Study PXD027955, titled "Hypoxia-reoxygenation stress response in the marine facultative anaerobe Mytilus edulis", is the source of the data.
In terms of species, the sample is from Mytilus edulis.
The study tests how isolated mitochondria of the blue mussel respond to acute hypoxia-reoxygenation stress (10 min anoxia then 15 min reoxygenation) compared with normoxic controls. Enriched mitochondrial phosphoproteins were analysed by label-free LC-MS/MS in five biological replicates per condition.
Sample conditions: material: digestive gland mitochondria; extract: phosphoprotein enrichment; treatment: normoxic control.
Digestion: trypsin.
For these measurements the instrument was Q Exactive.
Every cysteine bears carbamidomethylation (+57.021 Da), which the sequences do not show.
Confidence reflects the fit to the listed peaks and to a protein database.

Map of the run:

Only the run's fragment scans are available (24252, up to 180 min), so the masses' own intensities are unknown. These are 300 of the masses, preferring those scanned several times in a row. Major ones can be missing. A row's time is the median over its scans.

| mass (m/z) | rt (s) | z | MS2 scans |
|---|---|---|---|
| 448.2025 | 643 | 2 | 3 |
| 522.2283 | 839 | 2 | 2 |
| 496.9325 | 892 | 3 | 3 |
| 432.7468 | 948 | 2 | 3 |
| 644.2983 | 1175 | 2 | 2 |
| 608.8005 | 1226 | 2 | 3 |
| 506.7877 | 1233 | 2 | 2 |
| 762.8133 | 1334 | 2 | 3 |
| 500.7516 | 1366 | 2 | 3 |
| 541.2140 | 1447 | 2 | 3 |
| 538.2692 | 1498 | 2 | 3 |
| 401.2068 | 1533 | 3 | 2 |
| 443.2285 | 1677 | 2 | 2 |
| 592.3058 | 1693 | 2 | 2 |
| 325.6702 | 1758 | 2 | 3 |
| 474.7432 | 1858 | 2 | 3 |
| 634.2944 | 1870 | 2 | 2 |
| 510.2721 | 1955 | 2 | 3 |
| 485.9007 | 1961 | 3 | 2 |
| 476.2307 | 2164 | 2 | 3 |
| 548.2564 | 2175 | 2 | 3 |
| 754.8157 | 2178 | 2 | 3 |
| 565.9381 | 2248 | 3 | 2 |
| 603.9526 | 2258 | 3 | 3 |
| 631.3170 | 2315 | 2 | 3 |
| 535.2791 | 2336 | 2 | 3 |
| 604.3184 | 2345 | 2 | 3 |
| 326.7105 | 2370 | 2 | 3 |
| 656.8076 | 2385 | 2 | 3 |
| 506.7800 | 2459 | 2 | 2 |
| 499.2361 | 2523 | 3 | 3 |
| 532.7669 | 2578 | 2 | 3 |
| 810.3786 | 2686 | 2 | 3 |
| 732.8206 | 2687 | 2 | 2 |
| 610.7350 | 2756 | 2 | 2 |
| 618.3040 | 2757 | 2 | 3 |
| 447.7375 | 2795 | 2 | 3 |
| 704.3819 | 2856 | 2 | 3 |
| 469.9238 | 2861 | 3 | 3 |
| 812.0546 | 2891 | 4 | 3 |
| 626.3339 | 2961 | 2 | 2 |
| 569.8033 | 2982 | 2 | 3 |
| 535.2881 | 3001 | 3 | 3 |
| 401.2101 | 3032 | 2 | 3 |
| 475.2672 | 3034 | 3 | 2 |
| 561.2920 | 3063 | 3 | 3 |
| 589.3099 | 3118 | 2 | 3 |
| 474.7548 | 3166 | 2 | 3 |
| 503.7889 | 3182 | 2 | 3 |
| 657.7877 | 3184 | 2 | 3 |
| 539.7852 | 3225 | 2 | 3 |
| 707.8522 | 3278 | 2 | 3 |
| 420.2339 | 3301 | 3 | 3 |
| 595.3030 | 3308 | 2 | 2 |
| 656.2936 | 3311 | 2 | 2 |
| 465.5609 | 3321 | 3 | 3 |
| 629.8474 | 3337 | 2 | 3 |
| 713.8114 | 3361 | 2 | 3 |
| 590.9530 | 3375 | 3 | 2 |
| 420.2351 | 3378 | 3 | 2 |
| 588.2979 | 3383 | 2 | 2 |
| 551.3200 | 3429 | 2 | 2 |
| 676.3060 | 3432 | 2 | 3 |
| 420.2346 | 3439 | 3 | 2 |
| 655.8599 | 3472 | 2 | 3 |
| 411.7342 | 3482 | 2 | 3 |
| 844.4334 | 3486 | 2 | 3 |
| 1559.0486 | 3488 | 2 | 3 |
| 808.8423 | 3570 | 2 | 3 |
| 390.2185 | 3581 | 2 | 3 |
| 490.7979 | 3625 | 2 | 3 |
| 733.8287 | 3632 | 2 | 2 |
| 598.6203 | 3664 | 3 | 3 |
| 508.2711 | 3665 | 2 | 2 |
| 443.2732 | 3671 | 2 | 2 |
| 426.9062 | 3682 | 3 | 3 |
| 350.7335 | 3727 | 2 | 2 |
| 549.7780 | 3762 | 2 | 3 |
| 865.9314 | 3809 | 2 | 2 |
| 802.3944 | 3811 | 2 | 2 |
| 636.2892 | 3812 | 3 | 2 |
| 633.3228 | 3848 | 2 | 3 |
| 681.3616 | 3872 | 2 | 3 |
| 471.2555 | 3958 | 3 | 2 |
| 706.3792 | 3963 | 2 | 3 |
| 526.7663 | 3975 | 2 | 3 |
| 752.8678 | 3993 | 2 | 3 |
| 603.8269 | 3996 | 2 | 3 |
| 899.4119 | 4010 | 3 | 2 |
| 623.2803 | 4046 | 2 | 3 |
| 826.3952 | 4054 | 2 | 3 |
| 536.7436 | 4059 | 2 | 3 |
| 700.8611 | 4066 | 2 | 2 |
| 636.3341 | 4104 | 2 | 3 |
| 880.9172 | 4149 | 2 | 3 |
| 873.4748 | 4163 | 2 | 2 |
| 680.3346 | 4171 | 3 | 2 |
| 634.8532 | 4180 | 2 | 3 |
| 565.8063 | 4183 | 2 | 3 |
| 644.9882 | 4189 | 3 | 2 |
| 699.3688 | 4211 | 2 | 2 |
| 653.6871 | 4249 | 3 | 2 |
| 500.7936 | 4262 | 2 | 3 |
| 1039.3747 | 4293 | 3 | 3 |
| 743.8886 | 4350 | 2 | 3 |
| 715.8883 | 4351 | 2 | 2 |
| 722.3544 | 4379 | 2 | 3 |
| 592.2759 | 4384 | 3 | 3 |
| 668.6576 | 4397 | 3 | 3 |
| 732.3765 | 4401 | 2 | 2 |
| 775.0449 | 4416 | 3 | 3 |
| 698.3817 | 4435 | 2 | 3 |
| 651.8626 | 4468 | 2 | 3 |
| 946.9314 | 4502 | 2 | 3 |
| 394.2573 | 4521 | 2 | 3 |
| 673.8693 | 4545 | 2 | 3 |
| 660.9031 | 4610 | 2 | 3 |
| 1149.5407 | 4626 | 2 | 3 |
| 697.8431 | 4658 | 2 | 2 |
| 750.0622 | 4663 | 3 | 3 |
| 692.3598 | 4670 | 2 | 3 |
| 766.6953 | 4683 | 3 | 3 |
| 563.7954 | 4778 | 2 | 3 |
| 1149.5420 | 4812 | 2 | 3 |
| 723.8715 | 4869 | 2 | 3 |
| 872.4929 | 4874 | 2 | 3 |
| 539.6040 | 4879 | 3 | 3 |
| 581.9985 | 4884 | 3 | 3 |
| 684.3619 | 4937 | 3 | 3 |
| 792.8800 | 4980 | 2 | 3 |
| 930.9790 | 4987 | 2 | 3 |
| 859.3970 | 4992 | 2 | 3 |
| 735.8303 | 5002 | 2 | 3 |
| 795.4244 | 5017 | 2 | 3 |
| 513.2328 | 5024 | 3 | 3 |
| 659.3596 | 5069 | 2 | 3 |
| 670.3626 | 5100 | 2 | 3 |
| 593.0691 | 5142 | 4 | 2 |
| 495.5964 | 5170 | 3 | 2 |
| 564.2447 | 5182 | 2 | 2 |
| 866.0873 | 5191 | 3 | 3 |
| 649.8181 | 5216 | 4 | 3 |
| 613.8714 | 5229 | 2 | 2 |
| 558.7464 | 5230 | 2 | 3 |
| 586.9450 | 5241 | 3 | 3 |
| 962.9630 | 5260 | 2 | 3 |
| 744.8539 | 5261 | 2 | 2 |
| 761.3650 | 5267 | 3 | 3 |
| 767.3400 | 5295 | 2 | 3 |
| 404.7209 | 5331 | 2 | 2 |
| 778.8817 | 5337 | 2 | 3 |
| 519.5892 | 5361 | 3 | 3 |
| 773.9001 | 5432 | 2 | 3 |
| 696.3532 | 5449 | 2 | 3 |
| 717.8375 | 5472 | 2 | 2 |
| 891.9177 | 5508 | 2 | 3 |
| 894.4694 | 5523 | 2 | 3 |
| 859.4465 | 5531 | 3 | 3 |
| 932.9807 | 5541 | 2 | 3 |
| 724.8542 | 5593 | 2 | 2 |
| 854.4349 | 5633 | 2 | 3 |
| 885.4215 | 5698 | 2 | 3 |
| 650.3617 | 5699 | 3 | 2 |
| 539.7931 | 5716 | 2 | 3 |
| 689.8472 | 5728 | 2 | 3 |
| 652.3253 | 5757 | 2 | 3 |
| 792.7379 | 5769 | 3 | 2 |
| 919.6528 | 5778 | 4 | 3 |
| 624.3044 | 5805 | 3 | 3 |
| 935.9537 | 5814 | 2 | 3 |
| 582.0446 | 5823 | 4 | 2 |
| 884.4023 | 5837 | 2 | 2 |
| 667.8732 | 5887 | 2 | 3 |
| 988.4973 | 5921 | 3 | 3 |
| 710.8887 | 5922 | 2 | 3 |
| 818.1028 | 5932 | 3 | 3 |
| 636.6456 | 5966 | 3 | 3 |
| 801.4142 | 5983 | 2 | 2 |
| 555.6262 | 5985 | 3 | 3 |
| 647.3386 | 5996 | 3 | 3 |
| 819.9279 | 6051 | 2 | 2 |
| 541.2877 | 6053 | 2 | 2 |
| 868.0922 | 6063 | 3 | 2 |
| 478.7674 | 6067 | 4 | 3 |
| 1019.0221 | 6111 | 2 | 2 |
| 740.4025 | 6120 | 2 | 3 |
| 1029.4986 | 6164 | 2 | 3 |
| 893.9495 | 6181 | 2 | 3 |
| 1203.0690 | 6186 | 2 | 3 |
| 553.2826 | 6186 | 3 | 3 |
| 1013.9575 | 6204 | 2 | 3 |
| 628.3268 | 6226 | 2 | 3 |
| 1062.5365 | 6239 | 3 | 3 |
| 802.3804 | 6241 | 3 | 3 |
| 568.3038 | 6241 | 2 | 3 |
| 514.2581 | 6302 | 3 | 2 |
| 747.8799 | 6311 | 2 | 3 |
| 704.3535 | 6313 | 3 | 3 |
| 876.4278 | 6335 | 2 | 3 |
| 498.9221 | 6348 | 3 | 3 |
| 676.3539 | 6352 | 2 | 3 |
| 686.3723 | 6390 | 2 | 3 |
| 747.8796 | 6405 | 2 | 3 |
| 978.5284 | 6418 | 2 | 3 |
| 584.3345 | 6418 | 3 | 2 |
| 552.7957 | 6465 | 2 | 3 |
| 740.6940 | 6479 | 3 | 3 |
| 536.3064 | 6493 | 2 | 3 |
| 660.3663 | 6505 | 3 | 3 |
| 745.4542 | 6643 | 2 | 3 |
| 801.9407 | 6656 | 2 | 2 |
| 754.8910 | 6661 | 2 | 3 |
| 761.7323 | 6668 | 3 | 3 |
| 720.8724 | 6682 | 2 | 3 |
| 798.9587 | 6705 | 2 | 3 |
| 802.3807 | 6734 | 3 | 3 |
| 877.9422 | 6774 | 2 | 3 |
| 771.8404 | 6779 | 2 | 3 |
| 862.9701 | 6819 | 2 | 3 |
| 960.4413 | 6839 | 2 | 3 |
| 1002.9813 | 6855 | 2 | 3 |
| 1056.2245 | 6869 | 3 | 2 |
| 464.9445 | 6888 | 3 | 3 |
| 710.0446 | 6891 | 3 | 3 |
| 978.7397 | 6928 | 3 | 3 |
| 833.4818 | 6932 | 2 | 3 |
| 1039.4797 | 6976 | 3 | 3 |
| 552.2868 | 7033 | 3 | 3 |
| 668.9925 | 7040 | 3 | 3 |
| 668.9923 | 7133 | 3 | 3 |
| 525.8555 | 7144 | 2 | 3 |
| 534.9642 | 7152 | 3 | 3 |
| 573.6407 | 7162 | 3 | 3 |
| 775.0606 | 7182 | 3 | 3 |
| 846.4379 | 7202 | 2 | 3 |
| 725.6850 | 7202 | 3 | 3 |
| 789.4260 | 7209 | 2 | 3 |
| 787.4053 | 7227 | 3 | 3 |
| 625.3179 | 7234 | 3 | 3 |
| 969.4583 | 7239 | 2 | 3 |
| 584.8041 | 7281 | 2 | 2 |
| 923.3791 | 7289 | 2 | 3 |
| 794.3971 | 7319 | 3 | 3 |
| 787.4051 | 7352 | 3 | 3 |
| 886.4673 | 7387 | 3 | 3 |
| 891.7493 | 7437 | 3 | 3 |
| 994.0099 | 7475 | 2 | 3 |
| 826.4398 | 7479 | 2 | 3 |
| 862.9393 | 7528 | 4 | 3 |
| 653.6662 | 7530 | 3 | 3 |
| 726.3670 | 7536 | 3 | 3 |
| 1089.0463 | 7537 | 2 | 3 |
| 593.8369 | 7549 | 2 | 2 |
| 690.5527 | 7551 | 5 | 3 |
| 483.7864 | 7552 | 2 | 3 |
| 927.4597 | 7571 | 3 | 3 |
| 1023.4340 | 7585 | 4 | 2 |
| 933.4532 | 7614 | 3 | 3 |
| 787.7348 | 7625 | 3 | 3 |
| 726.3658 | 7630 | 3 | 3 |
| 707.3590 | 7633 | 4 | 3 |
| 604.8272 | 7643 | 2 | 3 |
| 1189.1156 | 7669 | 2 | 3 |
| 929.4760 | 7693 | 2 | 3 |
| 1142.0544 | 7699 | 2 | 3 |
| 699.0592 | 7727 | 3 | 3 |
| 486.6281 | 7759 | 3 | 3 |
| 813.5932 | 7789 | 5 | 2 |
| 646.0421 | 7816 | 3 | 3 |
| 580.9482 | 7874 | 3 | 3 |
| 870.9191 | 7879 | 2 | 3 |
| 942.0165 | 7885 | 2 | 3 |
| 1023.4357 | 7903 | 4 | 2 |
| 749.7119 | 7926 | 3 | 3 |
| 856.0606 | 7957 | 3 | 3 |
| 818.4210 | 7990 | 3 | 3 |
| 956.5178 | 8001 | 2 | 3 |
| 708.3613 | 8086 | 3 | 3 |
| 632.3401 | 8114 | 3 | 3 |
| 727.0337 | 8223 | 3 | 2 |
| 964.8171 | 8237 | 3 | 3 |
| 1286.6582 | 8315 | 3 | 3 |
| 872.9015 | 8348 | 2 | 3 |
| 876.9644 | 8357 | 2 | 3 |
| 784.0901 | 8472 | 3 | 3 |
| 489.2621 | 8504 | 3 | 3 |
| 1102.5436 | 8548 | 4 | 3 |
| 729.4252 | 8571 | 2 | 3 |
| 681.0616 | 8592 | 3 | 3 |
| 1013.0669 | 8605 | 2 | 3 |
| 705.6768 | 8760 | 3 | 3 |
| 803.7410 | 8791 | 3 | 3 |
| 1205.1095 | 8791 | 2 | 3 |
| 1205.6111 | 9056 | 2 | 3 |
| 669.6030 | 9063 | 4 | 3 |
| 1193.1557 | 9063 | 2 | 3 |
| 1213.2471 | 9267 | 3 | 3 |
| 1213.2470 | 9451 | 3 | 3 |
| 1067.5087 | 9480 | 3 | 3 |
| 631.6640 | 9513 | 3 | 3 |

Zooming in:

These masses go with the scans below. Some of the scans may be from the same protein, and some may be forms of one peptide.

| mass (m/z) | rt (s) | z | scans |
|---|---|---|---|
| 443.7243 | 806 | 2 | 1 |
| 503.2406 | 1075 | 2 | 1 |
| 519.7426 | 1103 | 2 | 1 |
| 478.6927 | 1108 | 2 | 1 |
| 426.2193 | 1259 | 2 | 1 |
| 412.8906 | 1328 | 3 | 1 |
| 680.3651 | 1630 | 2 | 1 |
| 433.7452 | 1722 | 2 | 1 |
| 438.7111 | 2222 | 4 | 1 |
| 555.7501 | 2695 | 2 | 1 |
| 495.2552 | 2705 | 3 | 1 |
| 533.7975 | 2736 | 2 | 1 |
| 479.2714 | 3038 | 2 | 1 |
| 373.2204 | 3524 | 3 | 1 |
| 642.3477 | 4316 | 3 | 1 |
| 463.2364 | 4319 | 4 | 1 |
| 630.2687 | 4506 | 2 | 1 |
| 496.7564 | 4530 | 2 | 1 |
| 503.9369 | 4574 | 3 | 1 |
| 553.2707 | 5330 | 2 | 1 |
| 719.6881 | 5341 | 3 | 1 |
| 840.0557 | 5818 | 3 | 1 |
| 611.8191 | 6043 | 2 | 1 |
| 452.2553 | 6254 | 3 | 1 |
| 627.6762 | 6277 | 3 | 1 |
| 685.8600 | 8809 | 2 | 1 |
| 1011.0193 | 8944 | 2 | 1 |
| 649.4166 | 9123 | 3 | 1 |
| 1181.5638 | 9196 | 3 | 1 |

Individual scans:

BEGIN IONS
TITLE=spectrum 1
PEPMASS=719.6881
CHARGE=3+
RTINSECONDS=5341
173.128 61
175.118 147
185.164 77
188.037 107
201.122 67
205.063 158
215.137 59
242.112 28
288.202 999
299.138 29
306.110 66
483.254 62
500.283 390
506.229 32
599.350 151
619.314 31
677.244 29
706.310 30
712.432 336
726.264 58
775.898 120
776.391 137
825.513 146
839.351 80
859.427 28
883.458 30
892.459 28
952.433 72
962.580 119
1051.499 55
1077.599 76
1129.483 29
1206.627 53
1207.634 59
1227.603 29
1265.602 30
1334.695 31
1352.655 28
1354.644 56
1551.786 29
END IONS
Leading candidate: GM[Oxidation]TSTLSEQEDHILVPDLR - very strong
Protein: NAD(P)H oxidase (H2O2-forming) (MEDL_7909, A0A8S3QDP3)
Peak labels:
173.128,int. LS-CO
175.118,y1
201.122,int. LS
205.063,b2
215.137,int. TL
242.112,b3-CH4SO
288.202,y2
306.110,b3
483.254,y4-NH3
500.283,y4
599.350,y5
712.432,y6
775.898,y13^2+
825.513,y7
962.580,y8
1077.599,y9
1334.695,y11

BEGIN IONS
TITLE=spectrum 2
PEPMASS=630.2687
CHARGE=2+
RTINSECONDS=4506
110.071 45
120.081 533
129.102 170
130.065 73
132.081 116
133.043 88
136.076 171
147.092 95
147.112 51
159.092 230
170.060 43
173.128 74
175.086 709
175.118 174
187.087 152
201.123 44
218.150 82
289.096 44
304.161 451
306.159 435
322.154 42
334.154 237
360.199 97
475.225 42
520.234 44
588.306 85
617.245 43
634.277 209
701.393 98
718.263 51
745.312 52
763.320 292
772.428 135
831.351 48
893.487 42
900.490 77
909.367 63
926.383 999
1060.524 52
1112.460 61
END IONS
Leading candidate: FWYENTDER - very strong
Protein: NAD(P)H oxidase (H2O2-forming) (MEDL_7909, A0A8S3QDP3)
Peak labels:
120.081,immonium F
136.076,immonium Y
159.092,immonium W
175.118,y1
304.161,y2
306.159,a2
334.154,b2
520.234,y4
617.245,y5-NH3
634.277,y5
745.312,y6-H2O
763.320,y6
926.383,y7
1112.460,y8

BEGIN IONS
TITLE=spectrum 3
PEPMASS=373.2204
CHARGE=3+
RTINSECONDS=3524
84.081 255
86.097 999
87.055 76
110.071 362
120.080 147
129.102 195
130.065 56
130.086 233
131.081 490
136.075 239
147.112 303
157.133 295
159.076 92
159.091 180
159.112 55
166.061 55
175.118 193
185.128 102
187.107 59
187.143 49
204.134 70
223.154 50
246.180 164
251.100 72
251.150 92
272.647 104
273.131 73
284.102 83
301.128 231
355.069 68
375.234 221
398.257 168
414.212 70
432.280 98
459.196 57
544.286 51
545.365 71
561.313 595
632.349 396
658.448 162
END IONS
Leading candidate: not identified

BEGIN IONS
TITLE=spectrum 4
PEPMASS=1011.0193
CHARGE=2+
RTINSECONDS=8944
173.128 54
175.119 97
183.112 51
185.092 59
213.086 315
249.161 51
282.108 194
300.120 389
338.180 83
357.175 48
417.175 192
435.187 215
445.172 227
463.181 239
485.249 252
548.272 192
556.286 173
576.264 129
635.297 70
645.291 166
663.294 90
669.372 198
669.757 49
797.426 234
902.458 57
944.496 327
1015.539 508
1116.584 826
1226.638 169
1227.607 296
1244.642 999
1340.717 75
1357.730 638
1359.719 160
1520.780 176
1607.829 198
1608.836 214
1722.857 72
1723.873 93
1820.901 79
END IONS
Leading candidate: LSPDSYIQTAFQLAFYR with an M+1 precursor - very strong
Protein: Carnitine O-acetyltransferase (MEDL_67264, A0A8S3VE65)
Peak labels:
173.128,a2
175.119,y1
183.112,b2-H2O
185.092,int. SP
213.086,int. PD
282.108,int. SPD-H2O
300.120,int. SPD
338.180,y2
463.181,int. PDSY
485.249,y3
556.286,y4
576.264,int. PDSYI
645.291,b6-H2O
663.294,b6
669.372,y5
797.426,y6
944.496,y7
1015.539,y8
1116.584,y9
1226.638,y10-H2O
1227.607,y10-NH3
1244.642,y10
1340.717,y11-NH3
1357.730,y11
1520.780,y12
1607.829,y13
1608.836,y13 isotope
1722.857,y14
1723.873,y14 isotope

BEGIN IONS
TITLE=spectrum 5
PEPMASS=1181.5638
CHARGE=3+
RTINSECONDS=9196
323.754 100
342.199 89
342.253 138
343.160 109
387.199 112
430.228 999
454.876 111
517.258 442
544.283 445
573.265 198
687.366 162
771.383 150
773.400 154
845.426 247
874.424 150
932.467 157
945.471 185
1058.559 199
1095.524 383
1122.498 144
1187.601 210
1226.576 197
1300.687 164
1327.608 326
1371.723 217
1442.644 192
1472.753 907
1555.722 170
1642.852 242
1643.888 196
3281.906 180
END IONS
Leading candidate: SLLDLSDTSIDQKDLN[Deamidated]DLIDTMYSSAGLSPGEK - weak; or SLLDLSDTSIDQ[Deamidated]KDLNDLIDTMYSSAGLSPGEK - very weak; or SLLDLSDTSIDQKDLNDLIDTMYSSAGLSPGEK with an M+1 precursor - very weak
Protein: NAD(P)H oxidase (H2O2-forming) (MEDL_7909, A0A8S3QDP3)
Peak labels (best match):
342.199,int. LLD
430.228,y4
517.258,y5
687.366,y7
845.426,b8
932.467,b9
1095.524,y11
1226.576,y12
1327.608,y13
1442.644,y14
1555.722,y15

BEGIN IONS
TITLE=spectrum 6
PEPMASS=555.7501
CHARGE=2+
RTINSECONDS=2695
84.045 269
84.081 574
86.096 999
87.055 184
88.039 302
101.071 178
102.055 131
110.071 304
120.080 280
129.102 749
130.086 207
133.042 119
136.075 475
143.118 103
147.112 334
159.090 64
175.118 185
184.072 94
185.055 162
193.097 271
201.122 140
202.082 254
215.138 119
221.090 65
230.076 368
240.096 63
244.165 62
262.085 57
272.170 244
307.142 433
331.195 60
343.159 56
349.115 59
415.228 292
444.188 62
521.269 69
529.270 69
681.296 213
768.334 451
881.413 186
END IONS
Leading candidate: NDLSCTICK - very strong
Protein: Choline transporter-like protein (MEDL_39731, A0A8S3TC62)
Peak labels:
84.081,immonium K-NH3
86.096,immonium L/I
87.055,a1
88.039,immonium D
129.102,y1-H2O
130.086,y1-NH3
133.042,immonium C(cam)
147.112,y1
201.122,int. LS
202.082,a2
215.138,int. TI
230.076,b2
262.085,int. CT
307.142,y2
343.159,b3
349.115,int. SCT
521.269,y4
681.296,y5
768.334,y6
881.413,y7

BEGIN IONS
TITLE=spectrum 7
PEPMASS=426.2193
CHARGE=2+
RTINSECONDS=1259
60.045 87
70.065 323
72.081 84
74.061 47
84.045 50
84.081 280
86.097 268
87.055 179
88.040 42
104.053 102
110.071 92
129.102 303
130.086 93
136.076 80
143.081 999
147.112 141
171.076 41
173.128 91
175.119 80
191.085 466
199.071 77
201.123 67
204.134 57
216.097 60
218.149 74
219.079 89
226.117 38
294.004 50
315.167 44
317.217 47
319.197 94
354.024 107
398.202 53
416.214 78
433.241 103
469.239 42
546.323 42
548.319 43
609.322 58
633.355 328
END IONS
Leading candidate: SMSINTAK - very strong
Protein: Glyoxylate reductase/hydroxypyruvate reductase (MEDL_9435, A0A8S3QIS5)
Peak labels:
60.045,a1
74.061,immonium T
84.081,immonium K-NH3
86.097,immonium L/I
87.055,immonium N
104.053,immonium M
129.102,y1-H2O
130.086,y1-NH3
147.112,y1
191.085,a2
201.123,y2-NH3
218.149,y2
219.079,b2
315.167,int. SIN
319.197,y3
416.214,y4-NH3
433.241,y4
546.323,y5
633.355,y6

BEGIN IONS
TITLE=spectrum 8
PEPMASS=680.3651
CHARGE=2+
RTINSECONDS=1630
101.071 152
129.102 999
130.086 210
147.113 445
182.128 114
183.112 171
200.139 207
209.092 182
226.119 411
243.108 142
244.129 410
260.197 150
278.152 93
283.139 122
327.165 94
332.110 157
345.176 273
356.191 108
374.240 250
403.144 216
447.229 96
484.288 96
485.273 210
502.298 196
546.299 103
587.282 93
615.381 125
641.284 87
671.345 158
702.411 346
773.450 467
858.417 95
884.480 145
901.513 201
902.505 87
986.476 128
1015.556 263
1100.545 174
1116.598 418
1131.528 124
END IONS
Leading candidate: DKTNQASIQNIK - very strong
Protein: Carnitine O-acetyltransferase (MEDL_67264, A0A8S3VE65)
Peak labels:
101.071,immonium Q
129.102,y1-H2O
130.086,y1-NH3
147.113,y1
226.119,b2-H2O
243.108,int. NQ
244.129,b2
260.197,y2
327.165,b3-H2O
345.176,b3
356.191,int. IQN
374.240,y3
484.288,y4-H2O
485.273,y4-NH3
502.298,y4
587.282,b5
615.381,y5
641.284,b6-NH3
702.411,y6
773.450,y7
884.480,y8-NH3
901.513,y8
986.476,b9
1015.556,y9
1100.545,b10
1116.598,y10

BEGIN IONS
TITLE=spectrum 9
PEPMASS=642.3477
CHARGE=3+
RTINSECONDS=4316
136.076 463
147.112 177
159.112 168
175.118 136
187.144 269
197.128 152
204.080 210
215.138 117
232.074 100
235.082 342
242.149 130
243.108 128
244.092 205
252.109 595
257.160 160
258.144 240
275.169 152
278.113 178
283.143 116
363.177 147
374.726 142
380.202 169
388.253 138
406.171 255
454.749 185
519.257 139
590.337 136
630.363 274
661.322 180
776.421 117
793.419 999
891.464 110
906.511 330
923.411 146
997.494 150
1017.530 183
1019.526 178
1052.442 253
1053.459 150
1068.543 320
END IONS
Leading candidate: NHKPLSVDQIYNQLQK - very strong
Protein: Carnitine O-acetyltransferase (MEDL_67264, A0A8S3VE65)
Peak labels:
136.076,immonium Y
147.112,y1
235.082,b2-NH3
242.149,int. QI
243.108,int. NQ
244.092,int. DQ
252.109,b2
257.160,y2-H2O
258.144,y2-NH3
275.169,y2
278.113,int. YN
363.177,b3-NH3
380.202,b3
388.253,y3
406.171,int. YNQ
519.257,int. QIYN
590.337,b5
630.363,y5
793.419,y6
891.464,b8
906.511,y7
1017.530,y8-NH3
1019.526,b9

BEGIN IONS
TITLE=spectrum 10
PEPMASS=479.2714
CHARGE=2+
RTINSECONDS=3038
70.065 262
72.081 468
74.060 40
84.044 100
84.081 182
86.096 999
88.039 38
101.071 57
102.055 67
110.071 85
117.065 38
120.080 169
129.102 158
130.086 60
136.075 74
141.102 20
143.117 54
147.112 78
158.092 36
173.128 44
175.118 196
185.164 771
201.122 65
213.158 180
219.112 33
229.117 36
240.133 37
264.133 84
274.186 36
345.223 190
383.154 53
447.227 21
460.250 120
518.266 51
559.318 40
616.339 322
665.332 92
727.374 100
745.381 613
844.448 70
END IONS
Leading candidate: LVEGVDAVR - very strong
Protein: Glyoxylate reductase/hydroxypyruvate reductase (MEDL_9435, A0A8S3QIS5)
Peak labels:
72.081,immonium V
84.044,immonium E-H2O
86.096,immonium L/I
88.039,immonium D
102.055,immonium E
158.092,y1-NH3
175.118,y1
185.164,a2
201.122,int. VE-CO
213.158,b2
229.117,int. VE
274.186,y2
345.223,y3
460.250,y4
559.318,y5
616.339,y6
727.374,y7-H2O
745.381,y7
844.448,y8

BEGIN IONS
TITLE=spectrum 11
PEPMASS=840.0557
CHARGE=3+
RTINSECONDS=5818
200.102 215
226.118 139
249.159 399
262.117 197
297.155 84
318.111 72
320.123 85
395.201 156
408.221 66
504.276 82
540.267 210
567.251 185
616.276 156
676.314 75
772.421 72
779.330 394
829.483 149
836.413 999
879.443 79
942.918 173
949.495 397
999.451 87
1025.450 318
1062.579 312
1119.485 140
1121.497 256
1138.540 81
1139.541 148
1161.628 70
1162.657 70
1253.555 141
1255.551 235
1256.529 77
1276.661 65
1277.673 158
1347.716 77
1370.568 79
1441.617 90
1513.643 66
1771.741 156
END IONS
Leading candidate: YIGSTLIEEAADGESYRDGQSEK - weak
Protein: LDLRAP1 (MEDL_54730, A0A8S3UGE0), if the peptide is right
Peak labels:
249.159,a2
1121.497,y21^2+
1255.551,y11
1370.568,y12
1441.617,y13

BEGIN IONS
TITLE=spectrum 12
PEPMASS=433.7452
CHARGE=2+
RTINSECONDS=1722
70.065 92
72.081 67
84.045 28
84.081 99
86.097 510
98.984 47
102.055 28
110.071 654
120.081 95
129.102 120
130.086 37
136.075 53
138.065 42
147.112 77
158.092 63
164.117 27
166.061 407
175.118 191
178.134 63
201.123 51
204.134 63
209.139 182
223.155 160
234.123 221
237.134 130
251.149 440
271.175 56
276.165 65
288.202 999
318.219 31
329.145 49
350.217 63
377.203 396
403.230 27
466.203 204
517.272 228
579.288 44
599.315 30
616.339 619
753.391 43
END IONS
Leading candidate: IHVNDLR - strong
Protein: NAD(P)H oxidase (H2O2-forming) (MEDL_7909, A0A8S3QDP3)
Peak labels:
72.081,immonium V
86.097,immonium L/I
110.071,immonium H
158.092,y1-NH3
175.118,y1
209.139,int. HV-CO
223.155,a2
237.134,int. HV
251.149,b2
271.175,y2-NH3
288.202,y2
329.145,int. VND
350.217,b3
377.203,y6^2+
403.230,y3
466.203,int. HVND
517.272,y4
579.288,b5
599.315,y5-NH3
616.339,y5
753.391,y6

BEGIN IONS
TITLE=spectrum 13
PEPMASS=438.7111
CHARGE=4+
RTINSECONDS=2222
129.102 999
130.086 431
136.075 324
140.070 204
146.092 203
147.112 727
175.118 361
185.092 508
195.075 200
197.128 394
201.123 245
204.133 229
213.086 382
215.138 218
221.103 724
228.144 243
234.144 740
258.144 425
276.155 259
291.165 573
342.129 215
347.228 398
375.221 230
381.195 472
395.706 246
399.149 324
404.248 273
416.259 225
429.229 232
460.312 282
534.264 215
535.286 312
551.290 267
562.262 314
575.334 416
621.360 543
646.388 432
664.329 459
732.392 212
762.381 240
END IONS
Leading candidate: no confident match

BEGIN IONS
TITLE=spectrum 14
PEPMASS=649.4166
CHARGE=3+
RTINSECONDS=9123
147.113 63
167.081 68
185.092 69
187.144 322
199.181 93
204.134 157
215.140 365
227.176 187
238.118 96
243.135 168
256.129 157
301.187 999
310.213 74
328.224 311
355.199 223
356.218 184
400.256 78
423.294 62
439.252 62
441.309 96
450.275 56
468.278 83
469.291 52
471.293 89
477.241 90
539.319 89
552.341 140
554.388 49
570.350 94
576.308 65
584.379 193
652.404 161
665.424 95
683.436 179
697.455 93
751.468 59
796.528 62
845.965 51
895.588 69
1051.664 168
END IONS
Leading candidate: TLLILELVPSAVLIAVPGK - very strong
Protein: UBX domain-containing protein 4 (MEDL_57082, A0A8S3UFM2)
Peak labels:
147.113,y1
167.081,int. PS-H2O
185.092,int. PS
187.144,a2
199.181,int. LL-CO
204.134,y2
215.140,b2
227.176,int. LL
238.118,int. PSA-H2O
243.135,int. LE
256.129,int. PSA
301.187,y3
310.213,b3-H2O
328.224,b3
355.199,int. VPSA
356.218,int. ILE
400.256,y4
423.294,b4-H2O
441.309,b4
469.291,y10-NH3^2+
471.293,y5
554.388,b5
584.379,y6
665.424,b6-H2O
683.436,b6
697.455,y7
796.528,b7
895.588,b8
1051.664,y11

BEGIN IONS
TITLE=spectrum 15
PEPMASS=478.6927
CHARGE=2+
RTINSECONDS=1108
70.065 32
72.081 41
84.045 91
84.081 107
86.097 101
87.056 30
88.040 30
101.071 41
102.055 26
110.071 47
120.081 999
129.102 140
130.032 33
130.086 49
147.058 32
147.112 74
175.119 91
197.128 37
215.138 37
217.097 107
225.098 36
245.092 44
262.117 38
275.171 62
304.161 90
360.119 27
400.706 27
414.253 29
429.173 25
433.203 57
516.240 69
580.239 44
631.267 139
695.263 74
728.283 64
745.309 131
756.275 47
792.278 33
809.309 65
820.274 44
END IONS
Leading candidate: FNDM[Oxidation]EER - very strong
Protein: NAD(P)H oxidase (H2O2-forming) (MEDL_7909, A0A8S3QDP3)
Peak labels:
84.045,immonium E-H2O
87.056,immonium N
88.040,immonium D
102.055,immonium E
120.081,immonium F
175.119,y1
245.092,b2-NH3
262.117,b2
304.161,y2
360.119,b3-NH3
433.203,y3
516.240,y4-CH4SO
580.239,y4
631.267,y5-CH4SO
695.263,y5
745.309,y6-CH4SO
792.278,y6-NH3
809.309,y6

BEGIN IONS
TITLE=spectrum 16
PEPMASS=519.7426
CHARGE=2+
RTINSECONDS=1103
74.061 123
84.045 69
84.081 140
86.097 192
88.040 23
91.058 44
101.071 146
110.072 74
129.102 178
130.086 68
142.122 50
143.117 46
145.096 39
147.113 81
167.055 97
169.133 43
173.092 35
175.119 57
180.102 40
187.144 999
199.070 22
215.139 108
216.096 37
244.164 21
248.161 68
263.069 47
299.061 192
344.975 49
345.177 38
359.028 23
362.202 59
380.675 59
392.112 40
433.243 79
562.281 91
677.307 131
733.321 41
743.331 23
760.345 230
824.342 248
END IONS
Leading candidate: TIM[Oxidation]DEANTK - very strong
Protein: NAD(P)H oxidase (H2O2-forming) (MEDL_7909, A0A8S3QDP3)
Peak labels:
74.061,a1
84.045,immonium E-H2O
84.081,immonium K-NH3
86.097,immonium L/I
88.040,immonium D
129.102,y1-H2O
130.086,y1-NH3
147.113,y1
187.144,a2
215.139,b2
216.096,int. NT
248.161,y2
263.069,int. M[Oxidation]D
345.177,y3-NH3
362.202,y3
392.112,int. M[Oxidation]DE
433.243,y4
562.281,y5
677.307,y6
760.345,y7-CH4SO
824.342,y7

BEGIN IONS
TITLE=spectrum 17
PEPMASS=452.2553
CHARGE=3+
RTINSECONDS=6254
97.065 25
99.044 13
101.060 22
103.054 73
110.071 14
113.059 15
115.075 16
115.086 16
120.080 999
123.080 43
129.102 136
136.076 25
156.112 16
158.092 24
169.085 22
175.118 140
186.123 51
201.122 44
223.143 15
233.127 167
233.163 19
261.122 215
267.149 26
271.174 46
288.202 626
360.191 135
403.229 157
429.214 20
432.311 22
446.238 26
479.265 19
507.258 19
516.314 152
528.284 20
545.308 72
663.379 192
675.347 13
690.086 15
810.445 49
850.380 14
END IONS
Leading candidate: GKPYVFFLDIR - very strong
Protein: Choline transporter-like protein (MEDL_39731, A0A8S3TC62)
Peak labels:
120.080,immonium F
136.076,immonium Y
158.092,y1-NH3
175.118,y1
186.123,b2
233.127,int. PY-CO
261.122,int. PY
271.174,y2-NH3
288.202,y2
360.191,int. PYV
403.229,y3
429.214,b4-NH3
446.238,b4
507.258,int. PYVF
516.314,y4
528.284,b5-NH3
545.308,b5
663.379,y5
675.347,b6-NH3
810.445,y6

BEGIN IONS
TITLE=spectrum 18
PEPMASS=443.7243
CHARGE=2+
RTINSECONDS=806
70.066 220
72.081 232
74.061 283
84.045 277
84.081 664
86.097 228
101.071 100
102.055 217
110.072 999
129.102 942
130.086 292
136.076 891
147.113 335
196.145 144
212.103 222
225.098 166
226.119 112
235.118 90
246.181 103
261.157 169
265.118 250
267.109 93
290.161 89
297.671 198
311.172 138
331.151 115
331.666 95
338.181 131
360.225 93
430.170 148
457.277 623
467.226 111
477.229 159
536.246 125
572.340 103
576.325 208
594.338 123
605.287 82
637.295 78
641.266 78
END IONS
Leading candidate: YEHPNVK - very strong
Protein: NAD(P)H oxidase (H2O2-forming) (MEDL_7909, A0A8S3QDP3)
Peak labels:
70.066,immonium P
72.081,immonium V
84.045,immonium E-H2O
84.081,immonium K-NH3
102.055,immonium E
110.072,immonium H
129.102,y1-H2O
130.086,y1-NH3
136.076,immonium Y
147.113,y1
212.103,int. PN
235.118,int. HP
246.181,y2
265.118,a2
267.109,int. EH
297.671,y5^2+
311.172,int. PNV
360.225,y3
430.170,b3
457.277,y4
594.338,y5
641.266,b5

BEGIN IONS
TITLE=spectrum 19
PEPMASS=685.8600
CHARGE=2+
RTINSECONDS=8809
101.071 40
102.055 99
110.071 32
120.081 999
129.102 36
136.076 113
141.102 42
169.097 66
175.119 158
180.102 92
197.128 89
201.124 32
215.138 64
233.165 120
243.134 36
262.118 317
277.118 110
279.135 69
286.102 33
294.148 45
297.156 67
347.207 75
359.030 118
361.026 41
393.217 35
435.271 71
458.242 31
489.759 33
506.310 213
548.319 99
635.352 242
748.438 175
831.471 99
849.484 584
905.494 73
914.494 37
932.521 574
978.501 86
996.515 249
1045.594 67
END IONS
Leading candidate: GGFIM[Oxidation]TLEAFLR - very strong
Protein: NAD(P)H oxidase (H2O2-forming) (MEDL_7909, A0A8S3QDP3)
Peak labels:
102.055,immonium E
120.081,immonium F
175.119,y1
197.128,int. TL-H2O
215.138,int. TL
243.134,int. LE
262.118,b3
435.271,y3
458.242,b5-CH4SO
489.759,y8-H2O^2+
506.310,y4
635.352,y5
748.438,y6
831.471,y7-H2O
849.484,y7
932.521,y8-CH4SO
978.501,y8-H2O
996.515,y8

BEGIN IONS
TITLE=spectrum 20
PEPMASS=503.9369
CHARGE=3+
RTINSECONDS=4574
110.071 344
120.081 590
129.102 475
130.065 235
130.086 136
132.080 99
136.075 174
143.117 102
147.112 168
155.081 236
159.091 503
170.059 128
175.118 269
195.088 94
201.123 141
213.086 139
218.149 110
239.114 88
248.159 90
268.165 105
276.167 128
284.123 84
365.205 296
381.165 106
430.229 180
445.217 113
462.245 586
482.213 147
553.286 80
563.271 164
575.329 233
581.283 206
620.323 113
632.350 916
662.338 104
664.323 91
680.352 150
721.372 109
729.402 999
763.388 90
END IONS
Leading candidate: WGHTVVTPGIWTR - very strong
Protein: NAD(P)H oxidase (H2O2-forming) (MEDL_7909, A0A8S3QDP3)
Peak labels:
110.071,immonium H
155.081,int. PG
159.091,immonium W
175.118,y1
195.088,int. GH
201.123,int. TV
239.114,int. HT
268.165,int. PGI
276.167,y2
365.205,y6^2+
381.165,b3
445.217,y3-NH3
462.245,y3
482.213,b4
553.286,a5
563.271,b5-H2O
575.329,y4
581.283,b5
632.350,y5
662.338,b6-H2O
680.352,b6
729.402,y6
763.388,b7-H2O

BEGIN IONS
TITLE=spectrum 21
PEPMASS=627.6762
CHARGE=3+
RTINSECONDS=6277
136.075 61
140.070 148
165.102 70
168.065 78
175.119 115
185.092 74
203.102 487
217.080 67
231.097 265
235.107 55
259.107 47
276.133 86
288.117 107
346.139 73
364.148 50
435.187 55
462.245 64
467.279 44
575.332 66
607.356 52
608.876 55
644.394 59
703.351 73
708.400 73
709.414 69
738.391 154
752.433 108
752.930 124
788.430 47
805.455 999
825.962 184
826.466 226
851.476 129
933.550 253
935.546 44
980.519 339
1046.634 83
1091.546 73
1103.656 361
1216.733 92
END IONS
Leading candidate: TEFSEALGLKPTSVFVR - very strong
Protein: NAD(P)H oxidase (H2O2-forming) (MEDL_7909, A0A8S3QDP3)
Peak labels:
175.119,y1
203.102,a2
217.080,int. SE
231.097,b2
235.107,int. FS
288.117,int. SEA
346.139,int. EFS-H2O
364.148,int. EFS
435.187,int. FSEA
467.279,y8^2+
607.356,y5
608.876,y11^2+
644.394,y12^2+
708.400,y6
752.433,y14^2+
752.930,y14^2+ isotope
788.430,y7-NH3
805.455,y7
825.962,y15^2+
826.466,y15^2+ isotope
933.550,y8
1046.634,y9
1103.656,y10
1216.733,y11
Further peaks fit a co-eluting peptide: FQELYITWR, 2+, precursor 628.33. Ions: b2 276.133, y3 462.245, y4 575.332, y5 738.391, y6 851.476, y7 980.519

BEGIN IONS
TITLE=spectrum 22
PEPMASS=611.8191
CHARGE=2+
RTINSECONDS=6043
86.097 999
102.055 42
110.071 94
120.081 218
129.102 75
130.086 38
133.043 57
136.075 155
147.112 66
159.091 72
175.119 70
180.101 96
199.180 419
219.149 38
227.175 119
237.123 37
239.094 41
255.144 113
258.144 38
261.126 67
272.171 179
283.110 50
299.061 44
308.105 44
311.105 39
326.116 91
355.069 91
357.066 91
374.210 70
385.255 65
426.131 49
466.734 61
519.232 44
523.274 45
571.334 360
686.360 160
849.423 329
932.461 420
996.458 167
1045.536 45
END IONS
Leading candidate: IIM[Oxidation]YDWLPR - very strong
Protein: NAD(P)H oxidase (H2O2-forming) (MEDL_7909, A0A8S3QDP3)
Peak labels:
86.097,immonium L/I
136.075,immonium Y
159.091,immonium W
175.119,y1
199.180,a2
227.175,b2
255.144,y2-NH3
261.126,int. IM[Oxidation]
272.171,y2
283.110,int. M[Oxidation]Y-CO
311.105,int. M[Oxidation]Y
374.210,b3
385.255,y3
426.131,int. M[Oxidation]YD
571.334,y4
686.360,y5
849.423,y6
932.461,y7-CH4SO
996.458,y7

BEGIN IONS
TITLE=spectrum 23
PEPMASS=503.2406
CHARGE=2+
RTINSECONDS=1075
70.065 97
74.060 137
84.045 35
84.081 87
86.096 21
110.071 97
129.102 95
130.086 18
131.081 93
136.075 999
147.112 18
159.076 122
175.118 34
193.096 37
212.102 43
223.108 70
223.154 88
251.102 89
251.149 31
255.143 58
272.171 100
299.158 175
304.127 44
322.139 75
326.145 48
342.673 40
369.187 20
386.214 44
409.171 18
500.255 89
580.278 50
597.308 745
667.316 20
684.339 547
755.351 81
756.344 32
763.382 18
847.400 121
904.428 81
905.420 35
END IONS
Leading candidate: TGYSPNNPR - very strong
Protein: NAD(P)H oxidase (H2O2-forming) (MEDL_7909, A0A8S3QDP3)
Peak labels:
70.065,immonium P
74.060,a1
131.081,a2
136.075,immonium Y
159.076,b2
175.118,y1
212.102,int. PN
223.108,int. YS-CO
251.102,int. YS
255.143,y2-NH3
272.171,y2
299.158,y5^2+
304.127,b3-H2O
322.139,b3
326.145,int. PNN
342.673,y6^2+
369.187,y3-NH3
386.214,y3
409.171,b4
500.255,y4
580.278,y5-NH3
597.308,y5
667.316,y6-NH3
684.339,y6
847.400,y7
904.428,y8

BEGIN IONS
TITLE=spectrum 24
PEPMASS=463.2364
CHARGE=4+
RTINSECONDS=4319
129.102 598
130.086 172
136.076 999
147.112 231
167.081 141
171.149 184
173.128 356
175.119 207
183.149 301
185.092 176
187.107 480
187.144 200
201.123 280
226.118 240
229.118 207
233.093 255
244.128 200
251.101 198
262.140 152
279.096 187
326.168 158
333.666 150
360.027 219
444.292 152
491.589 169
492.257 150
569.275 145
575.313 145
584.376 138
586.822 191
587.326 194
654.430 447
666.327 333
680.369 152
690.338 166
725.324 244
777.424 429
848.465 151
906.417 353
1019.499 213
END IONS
Leading candidate: YDVPIDKITDDANKDK - very strong
Protein: Choline transporter-like protein (MEDL_39731, A0A8S3TC62)
Peak labels:
129.102,y1-H2O
130.086,y1-NH3
136.076,immonium Y
147.112,y1
187.107,y3-NH3^2+
201.123,int. ID-CO
229.118,int. ID
244.128,y2-H2O
251.101,a2
262.140,y2
279.096,b2
326.168,int. PID
491.589,y13^3+
575.313,y5
690.338,y6
906.417,y8
1019.499,y9

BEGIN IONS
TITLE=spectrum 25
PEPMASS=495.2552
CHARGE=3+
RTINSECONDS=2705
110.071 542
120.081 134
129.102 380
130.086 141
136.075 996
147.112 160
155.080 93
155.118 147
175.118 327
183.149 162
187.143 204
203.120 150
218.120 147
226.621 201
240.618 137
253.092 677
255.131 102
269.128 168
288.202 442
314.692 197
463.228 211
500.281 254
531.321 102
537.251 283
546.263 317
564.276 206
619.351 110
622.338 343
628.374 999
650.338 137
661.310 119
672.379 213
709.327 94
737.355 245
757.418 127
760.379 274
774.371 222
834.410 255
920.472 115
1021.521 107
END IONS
Leading candidate: ARDHGLPGYNDIR - strong
Protein: NAD(P)H oxidase (H2O2-forming) (MEDL_7909, A0A8S3QDP3)
Peak labels:
110.071,immonium H
136.075,immonium Y
175.118,y1
240.618,b4^2+
269.128,b5^2+
288.202,y2
537.251,b5
622.338,a6
650.338,b6
737.355,y6
834.410,y7

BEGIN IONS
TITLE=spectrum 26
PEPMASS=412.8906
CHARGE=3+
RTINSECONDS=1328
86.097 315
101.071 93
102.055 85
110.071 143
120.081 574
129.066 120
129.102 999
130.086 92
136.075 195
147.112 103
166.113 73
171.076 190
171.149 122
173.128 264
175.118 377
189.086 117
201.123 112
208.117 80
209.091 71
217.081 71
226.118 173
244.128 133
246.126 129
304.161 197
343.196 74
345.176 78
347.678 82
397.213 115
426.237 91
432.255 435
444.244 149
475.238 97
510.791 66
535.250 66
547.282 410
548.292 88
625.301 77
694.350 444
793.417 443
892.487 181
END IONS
Leading candidate: TDKVVFDKER - very strong
Protein: NAD(P)H oxidase (H2O2-forming) (MEDL_7909, A0A8S3QDP3)
Peak labels:
102.055,immonium E
120.081,immonium F
175.118,y1
189.086,a2
208.117,y3-NH3^2+
217.081,b2
244.128,int. DK
304.161,y2
343.196,int. DKV
345.176,b3
347.678,y5^2+
397.213,y6^2+
426.237,b4-H2O
432.255,y3
444.244,b4
510.791,y8^2+
547.282,y4
694.350,y5
793.417,y6
892.487,y7

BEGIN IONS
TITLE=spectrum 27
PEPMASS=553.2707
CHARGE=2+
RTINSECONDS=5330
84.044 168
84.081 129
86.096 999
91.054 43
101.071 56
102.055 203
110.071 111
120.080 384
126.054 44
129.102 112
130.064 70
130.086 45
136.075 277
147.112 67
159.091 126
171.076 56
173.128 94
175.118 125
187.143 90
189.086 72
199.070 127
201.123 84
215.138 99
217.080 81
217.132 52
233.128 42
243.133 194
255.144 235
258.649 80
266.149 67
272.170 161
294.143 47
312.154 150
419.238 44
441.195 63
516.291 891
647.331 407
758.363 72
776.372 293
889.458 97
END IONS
Leading candidate: ESLEMPFPR - very strong
Protein: NAD(P)H oxidase (H2O2-forming) (MEDL_7909, A0A8S3QDP3)
Peak labels:
84.044,immonium E-H2O
86.096,immonium L/I
102.055,a1
120.080,immonium F
173.128,int. SL-CO
175.118,y1
189.086,a2
199.070,b2-H2O
201.123,int. SL
215.138,int. LE-CO
217.080,b2
243.133,int. LE
255.144,y2-NH3
258.649,y4^2+
272.170,y2
312.154,b3-H2O
419.238,y3
441.195,b4-H2O
516.291,y4
647.331,y5
758.363,y6-H2O
776.372,y6
889.458,y7

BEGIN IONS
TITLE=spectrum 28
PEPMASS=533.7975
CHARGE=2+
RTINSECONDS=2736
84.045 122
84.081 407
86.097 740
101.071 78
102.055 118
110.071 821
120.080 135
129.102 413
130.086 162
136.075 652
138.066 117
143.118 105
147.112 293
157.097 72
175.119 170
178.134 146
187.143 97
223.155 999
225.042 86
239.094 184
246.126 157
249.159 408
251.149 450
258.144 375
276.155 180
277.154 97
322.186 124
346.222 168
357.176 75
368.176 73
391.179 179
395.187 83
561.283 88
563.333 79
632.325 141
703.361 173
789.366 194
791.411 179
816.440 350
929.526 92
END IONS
Leading candidate: HILAAGLDEK - very strong
Protein: PREB (MEDL_9199, A0A8S3QFF7)
Peak labels:
84.045,immonium E-H2O
84.081,immonium K-NH3
86.097,immonium L/I
102.055,immonium E
110.071,immonium H
129.102,y1-H2O
130.086,y1-NH3
147.112,y1
223.155,a2
251.149,b2
258.144,y2-H2O
276.155,y2
346.222,b3-H2O
357.176,int. AGLD
391.179,y3
561.283,y5
563.333,b6
632.325,y6
703.361,y7
816.440,y8
929.526,y9

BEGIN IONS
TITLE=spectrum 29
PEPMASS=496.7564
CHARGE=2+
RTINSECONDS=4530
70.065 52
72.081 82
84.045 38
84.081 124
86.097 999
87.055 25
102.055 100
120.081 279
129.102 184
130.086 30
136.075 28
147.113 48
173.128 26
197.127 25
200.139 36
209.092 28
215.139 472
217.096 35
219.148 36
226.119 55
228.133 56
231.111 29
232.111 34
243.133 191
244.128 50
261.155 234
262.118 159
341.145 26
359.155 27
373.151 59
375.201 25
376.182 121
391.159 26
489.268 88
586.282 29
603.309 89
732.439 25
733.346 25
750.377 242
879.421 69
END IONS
Leading candidate: LEFNLDNK - very strong
Protein: Carnitine O-acetyltransferase (MEDL_67264, A0A8S3VE65)
Peak labels:
84.045,immonium E-H2O
84.081,immonium K-NH3
86.097,immonium L/I
87.055,immonium N
102.055,immonium E
120.081,immonium F
129.102,y1-H2O
130.086,y1-NH3
147.113,y1
200.139,int. NL-CO
215.139,a2
228.133,int. NL
243.133,b2
244.128,y2-NH3
261.155,y2
262.118,int. FN
359.155,y3-NH3
373.151,int. EFN-H2O
375.201,int. FNL
376.182,y3
391.159,int. EFN
489.268,y4
586.282,y5-NH3
603.309,y5
733.346,y6-NH3
750.377,y6
879.421,y7

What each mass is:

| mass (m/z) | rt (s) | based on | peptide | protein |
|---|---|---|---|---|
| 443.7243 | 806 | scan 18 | YEHPNVK | NAD(P)H oxidase (H2O2-forming) (A0A8S3QDP3) |
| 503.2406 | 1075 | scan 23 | TGYSPNNPR | NAD(P)H oxidase (H2O2-forming) (A0A8S3QDP3) |
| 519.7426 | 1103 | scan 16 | TIM[Oxidation]DEANTK | NAD(P)H oxidase (H2O2-forming) (A0A8S3QDP3) |
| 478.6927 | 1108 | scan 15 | FNDM[Oxidation]EER | NAD(P)H oxidase (H2O2-forming) (A0A8S3QDP3) |
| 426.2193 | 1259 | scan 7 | SMSINTAK | Glyoxylate reductase/hydroxypyruvate reductase (A0A8S3QIS5) |
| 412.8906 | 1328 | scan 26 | TDKVVFDKER | NAD(P)H oxidase (H2O2-forming) (A0A8S3QDP3) |
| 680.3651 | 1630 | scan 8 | DKTNQASIQNIK | Carnitine O-acetyltransferase (A0A8S3VE65) |
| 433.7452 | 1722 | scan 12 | IHVNDLR | NAD(P)H oxidase (H2O2-forming) (A0A8S3QDP3) |
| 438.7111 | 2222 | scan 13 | not assigned | - |
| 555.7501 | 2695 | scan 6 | NDLSCTICK | Choline transporter-like protein (A0A8S3TC62) |
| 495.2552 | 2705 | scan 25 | ARDHGLPGYNDIR | NAD(P)H oxidase (H2O2-forming) (A0A8S3QDP3) |
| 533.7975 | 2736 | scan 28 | HILAAGLDEK | PREB (A0A8S3QFF7) |
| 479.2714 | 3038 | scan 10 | LVEGVDAVR | Glyoxylate reductase/hydroxypyruvate reductase (A0A8S3QIS5) |
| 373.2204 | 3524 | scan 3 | not assigned | - |
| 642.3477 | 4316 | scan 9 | NHKPLSVDQIYNQLQK | Carnitine O-acetyltransferase (A0A8S3VE65) |
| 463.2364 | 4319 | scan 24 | YDVPIDKITDDANKDK | Choline transporter-like protein (A0A8S3TC62) |
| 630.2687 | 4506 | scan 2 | FWYENTDER | NAD(P)H oxidase (H2O2-forming) (A0A8S3QDP3) |
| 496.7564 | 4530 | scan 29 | LEFNLDNK | Carnitine O-acetyltransferase (A0A8S3VE65) |
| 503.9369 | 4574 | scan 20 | WGHTVVTPGIWTR | NAD(P)H oxidase (H2O2-forming) (A0A8S3QDP3) |
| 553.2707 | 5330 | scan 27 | ESLEMPFPR | NAD(P)H oxidase (H2O2-forming) (A0A8S3QDP3) |
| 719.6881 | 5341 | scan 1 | GM[Oxidation]TSTLSEQEDHILVPDLR | NAD(P)H oxidase (H2O2-forming) (A0A8S3QDP3) |
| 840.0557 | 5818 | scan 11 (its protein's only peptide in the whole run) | YIGSTLIEEAADGESYRDGQSEK (uncertain) | LDLRAP1 (A0A8S3UGE0), if the peptide is right (rests on one peptide) |
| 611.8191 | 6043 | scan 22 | IIM[Oxidation]YDWLPR | NAD(P)H oxidase (H2O2-forming) (A0A8S3QDP3) |
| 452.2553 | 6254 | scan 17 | GKPYVFFLDIR | Choline transporter-like protein (A0A8S3TC62) |
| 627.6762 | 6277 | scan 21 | TEFSEALGLKPTSVFVR | NAD(P)H oxidase (H2O2-forming) (A0A8S3QDP3) |
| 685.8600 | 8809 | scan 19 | GGFIM[Oxidation]TLEAFLR | NAD(P)H oxidase (H2O2-forming) (A0A8S3QDP3) |
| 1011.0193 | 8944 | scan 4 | LSPDSYIQTAFQLAFYR with an M+1 precursor | Carnitine O-acetyltransferase (A0A8S3VE65) |
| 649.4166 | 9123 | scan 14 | TLLILELVPSAVLIAVPGK | UBX domain-containing protein 4 (A0A8S3UFM2) |
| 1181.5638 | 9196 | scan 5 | SLLDLSDTSIDQKDLN[Deamidated]DLIDTMYSSAGLSPGEK (uncertain) | NAD(P)H oxidase (H2O2-forming) (A0A8S3QDP3) |

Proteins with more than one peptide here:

- Scans 1, 2, 5, 12, 15, 16, 18, 19, 20, 21, 22, 23, 25, 26 and 27: 15 peptides of NAD(P)H oxidase (H2O2-forming) (MEDL_7909, A0A8S3QDP3). These scans cover residues 135-143, 150-158, 291-299, 354-366, 416-434, 456-468, 551-559, 705-714, 717-723, 769-787, 802-810, 858-874, 935-967 and 1526-1532 of its 1571 residues.
- Scans 4, 8, 9 and 29: 4 peptides of Carnitine O-acetyltransferase (MEDL_67264, A0A8S3VE65). These scans cover residues 169-184, 217-228, 328-335 and 374-390 of its 573 residues.
- Scans 6, 17 and 24: 3 peptides of Choline transporter-like protein (MEDL_39731, A0A8S3TC62). These scans cover residues 93-103, 141-156 and 421-429 of its 654 residues.
- Scans 7 and 10: 2 peptides of Glyoxylate reductase/hydroxypyruvate reductase (MEDL_9435, A0A8S3QIS5). These scans cover residues 121-129 and 297-304 of its 316 residues.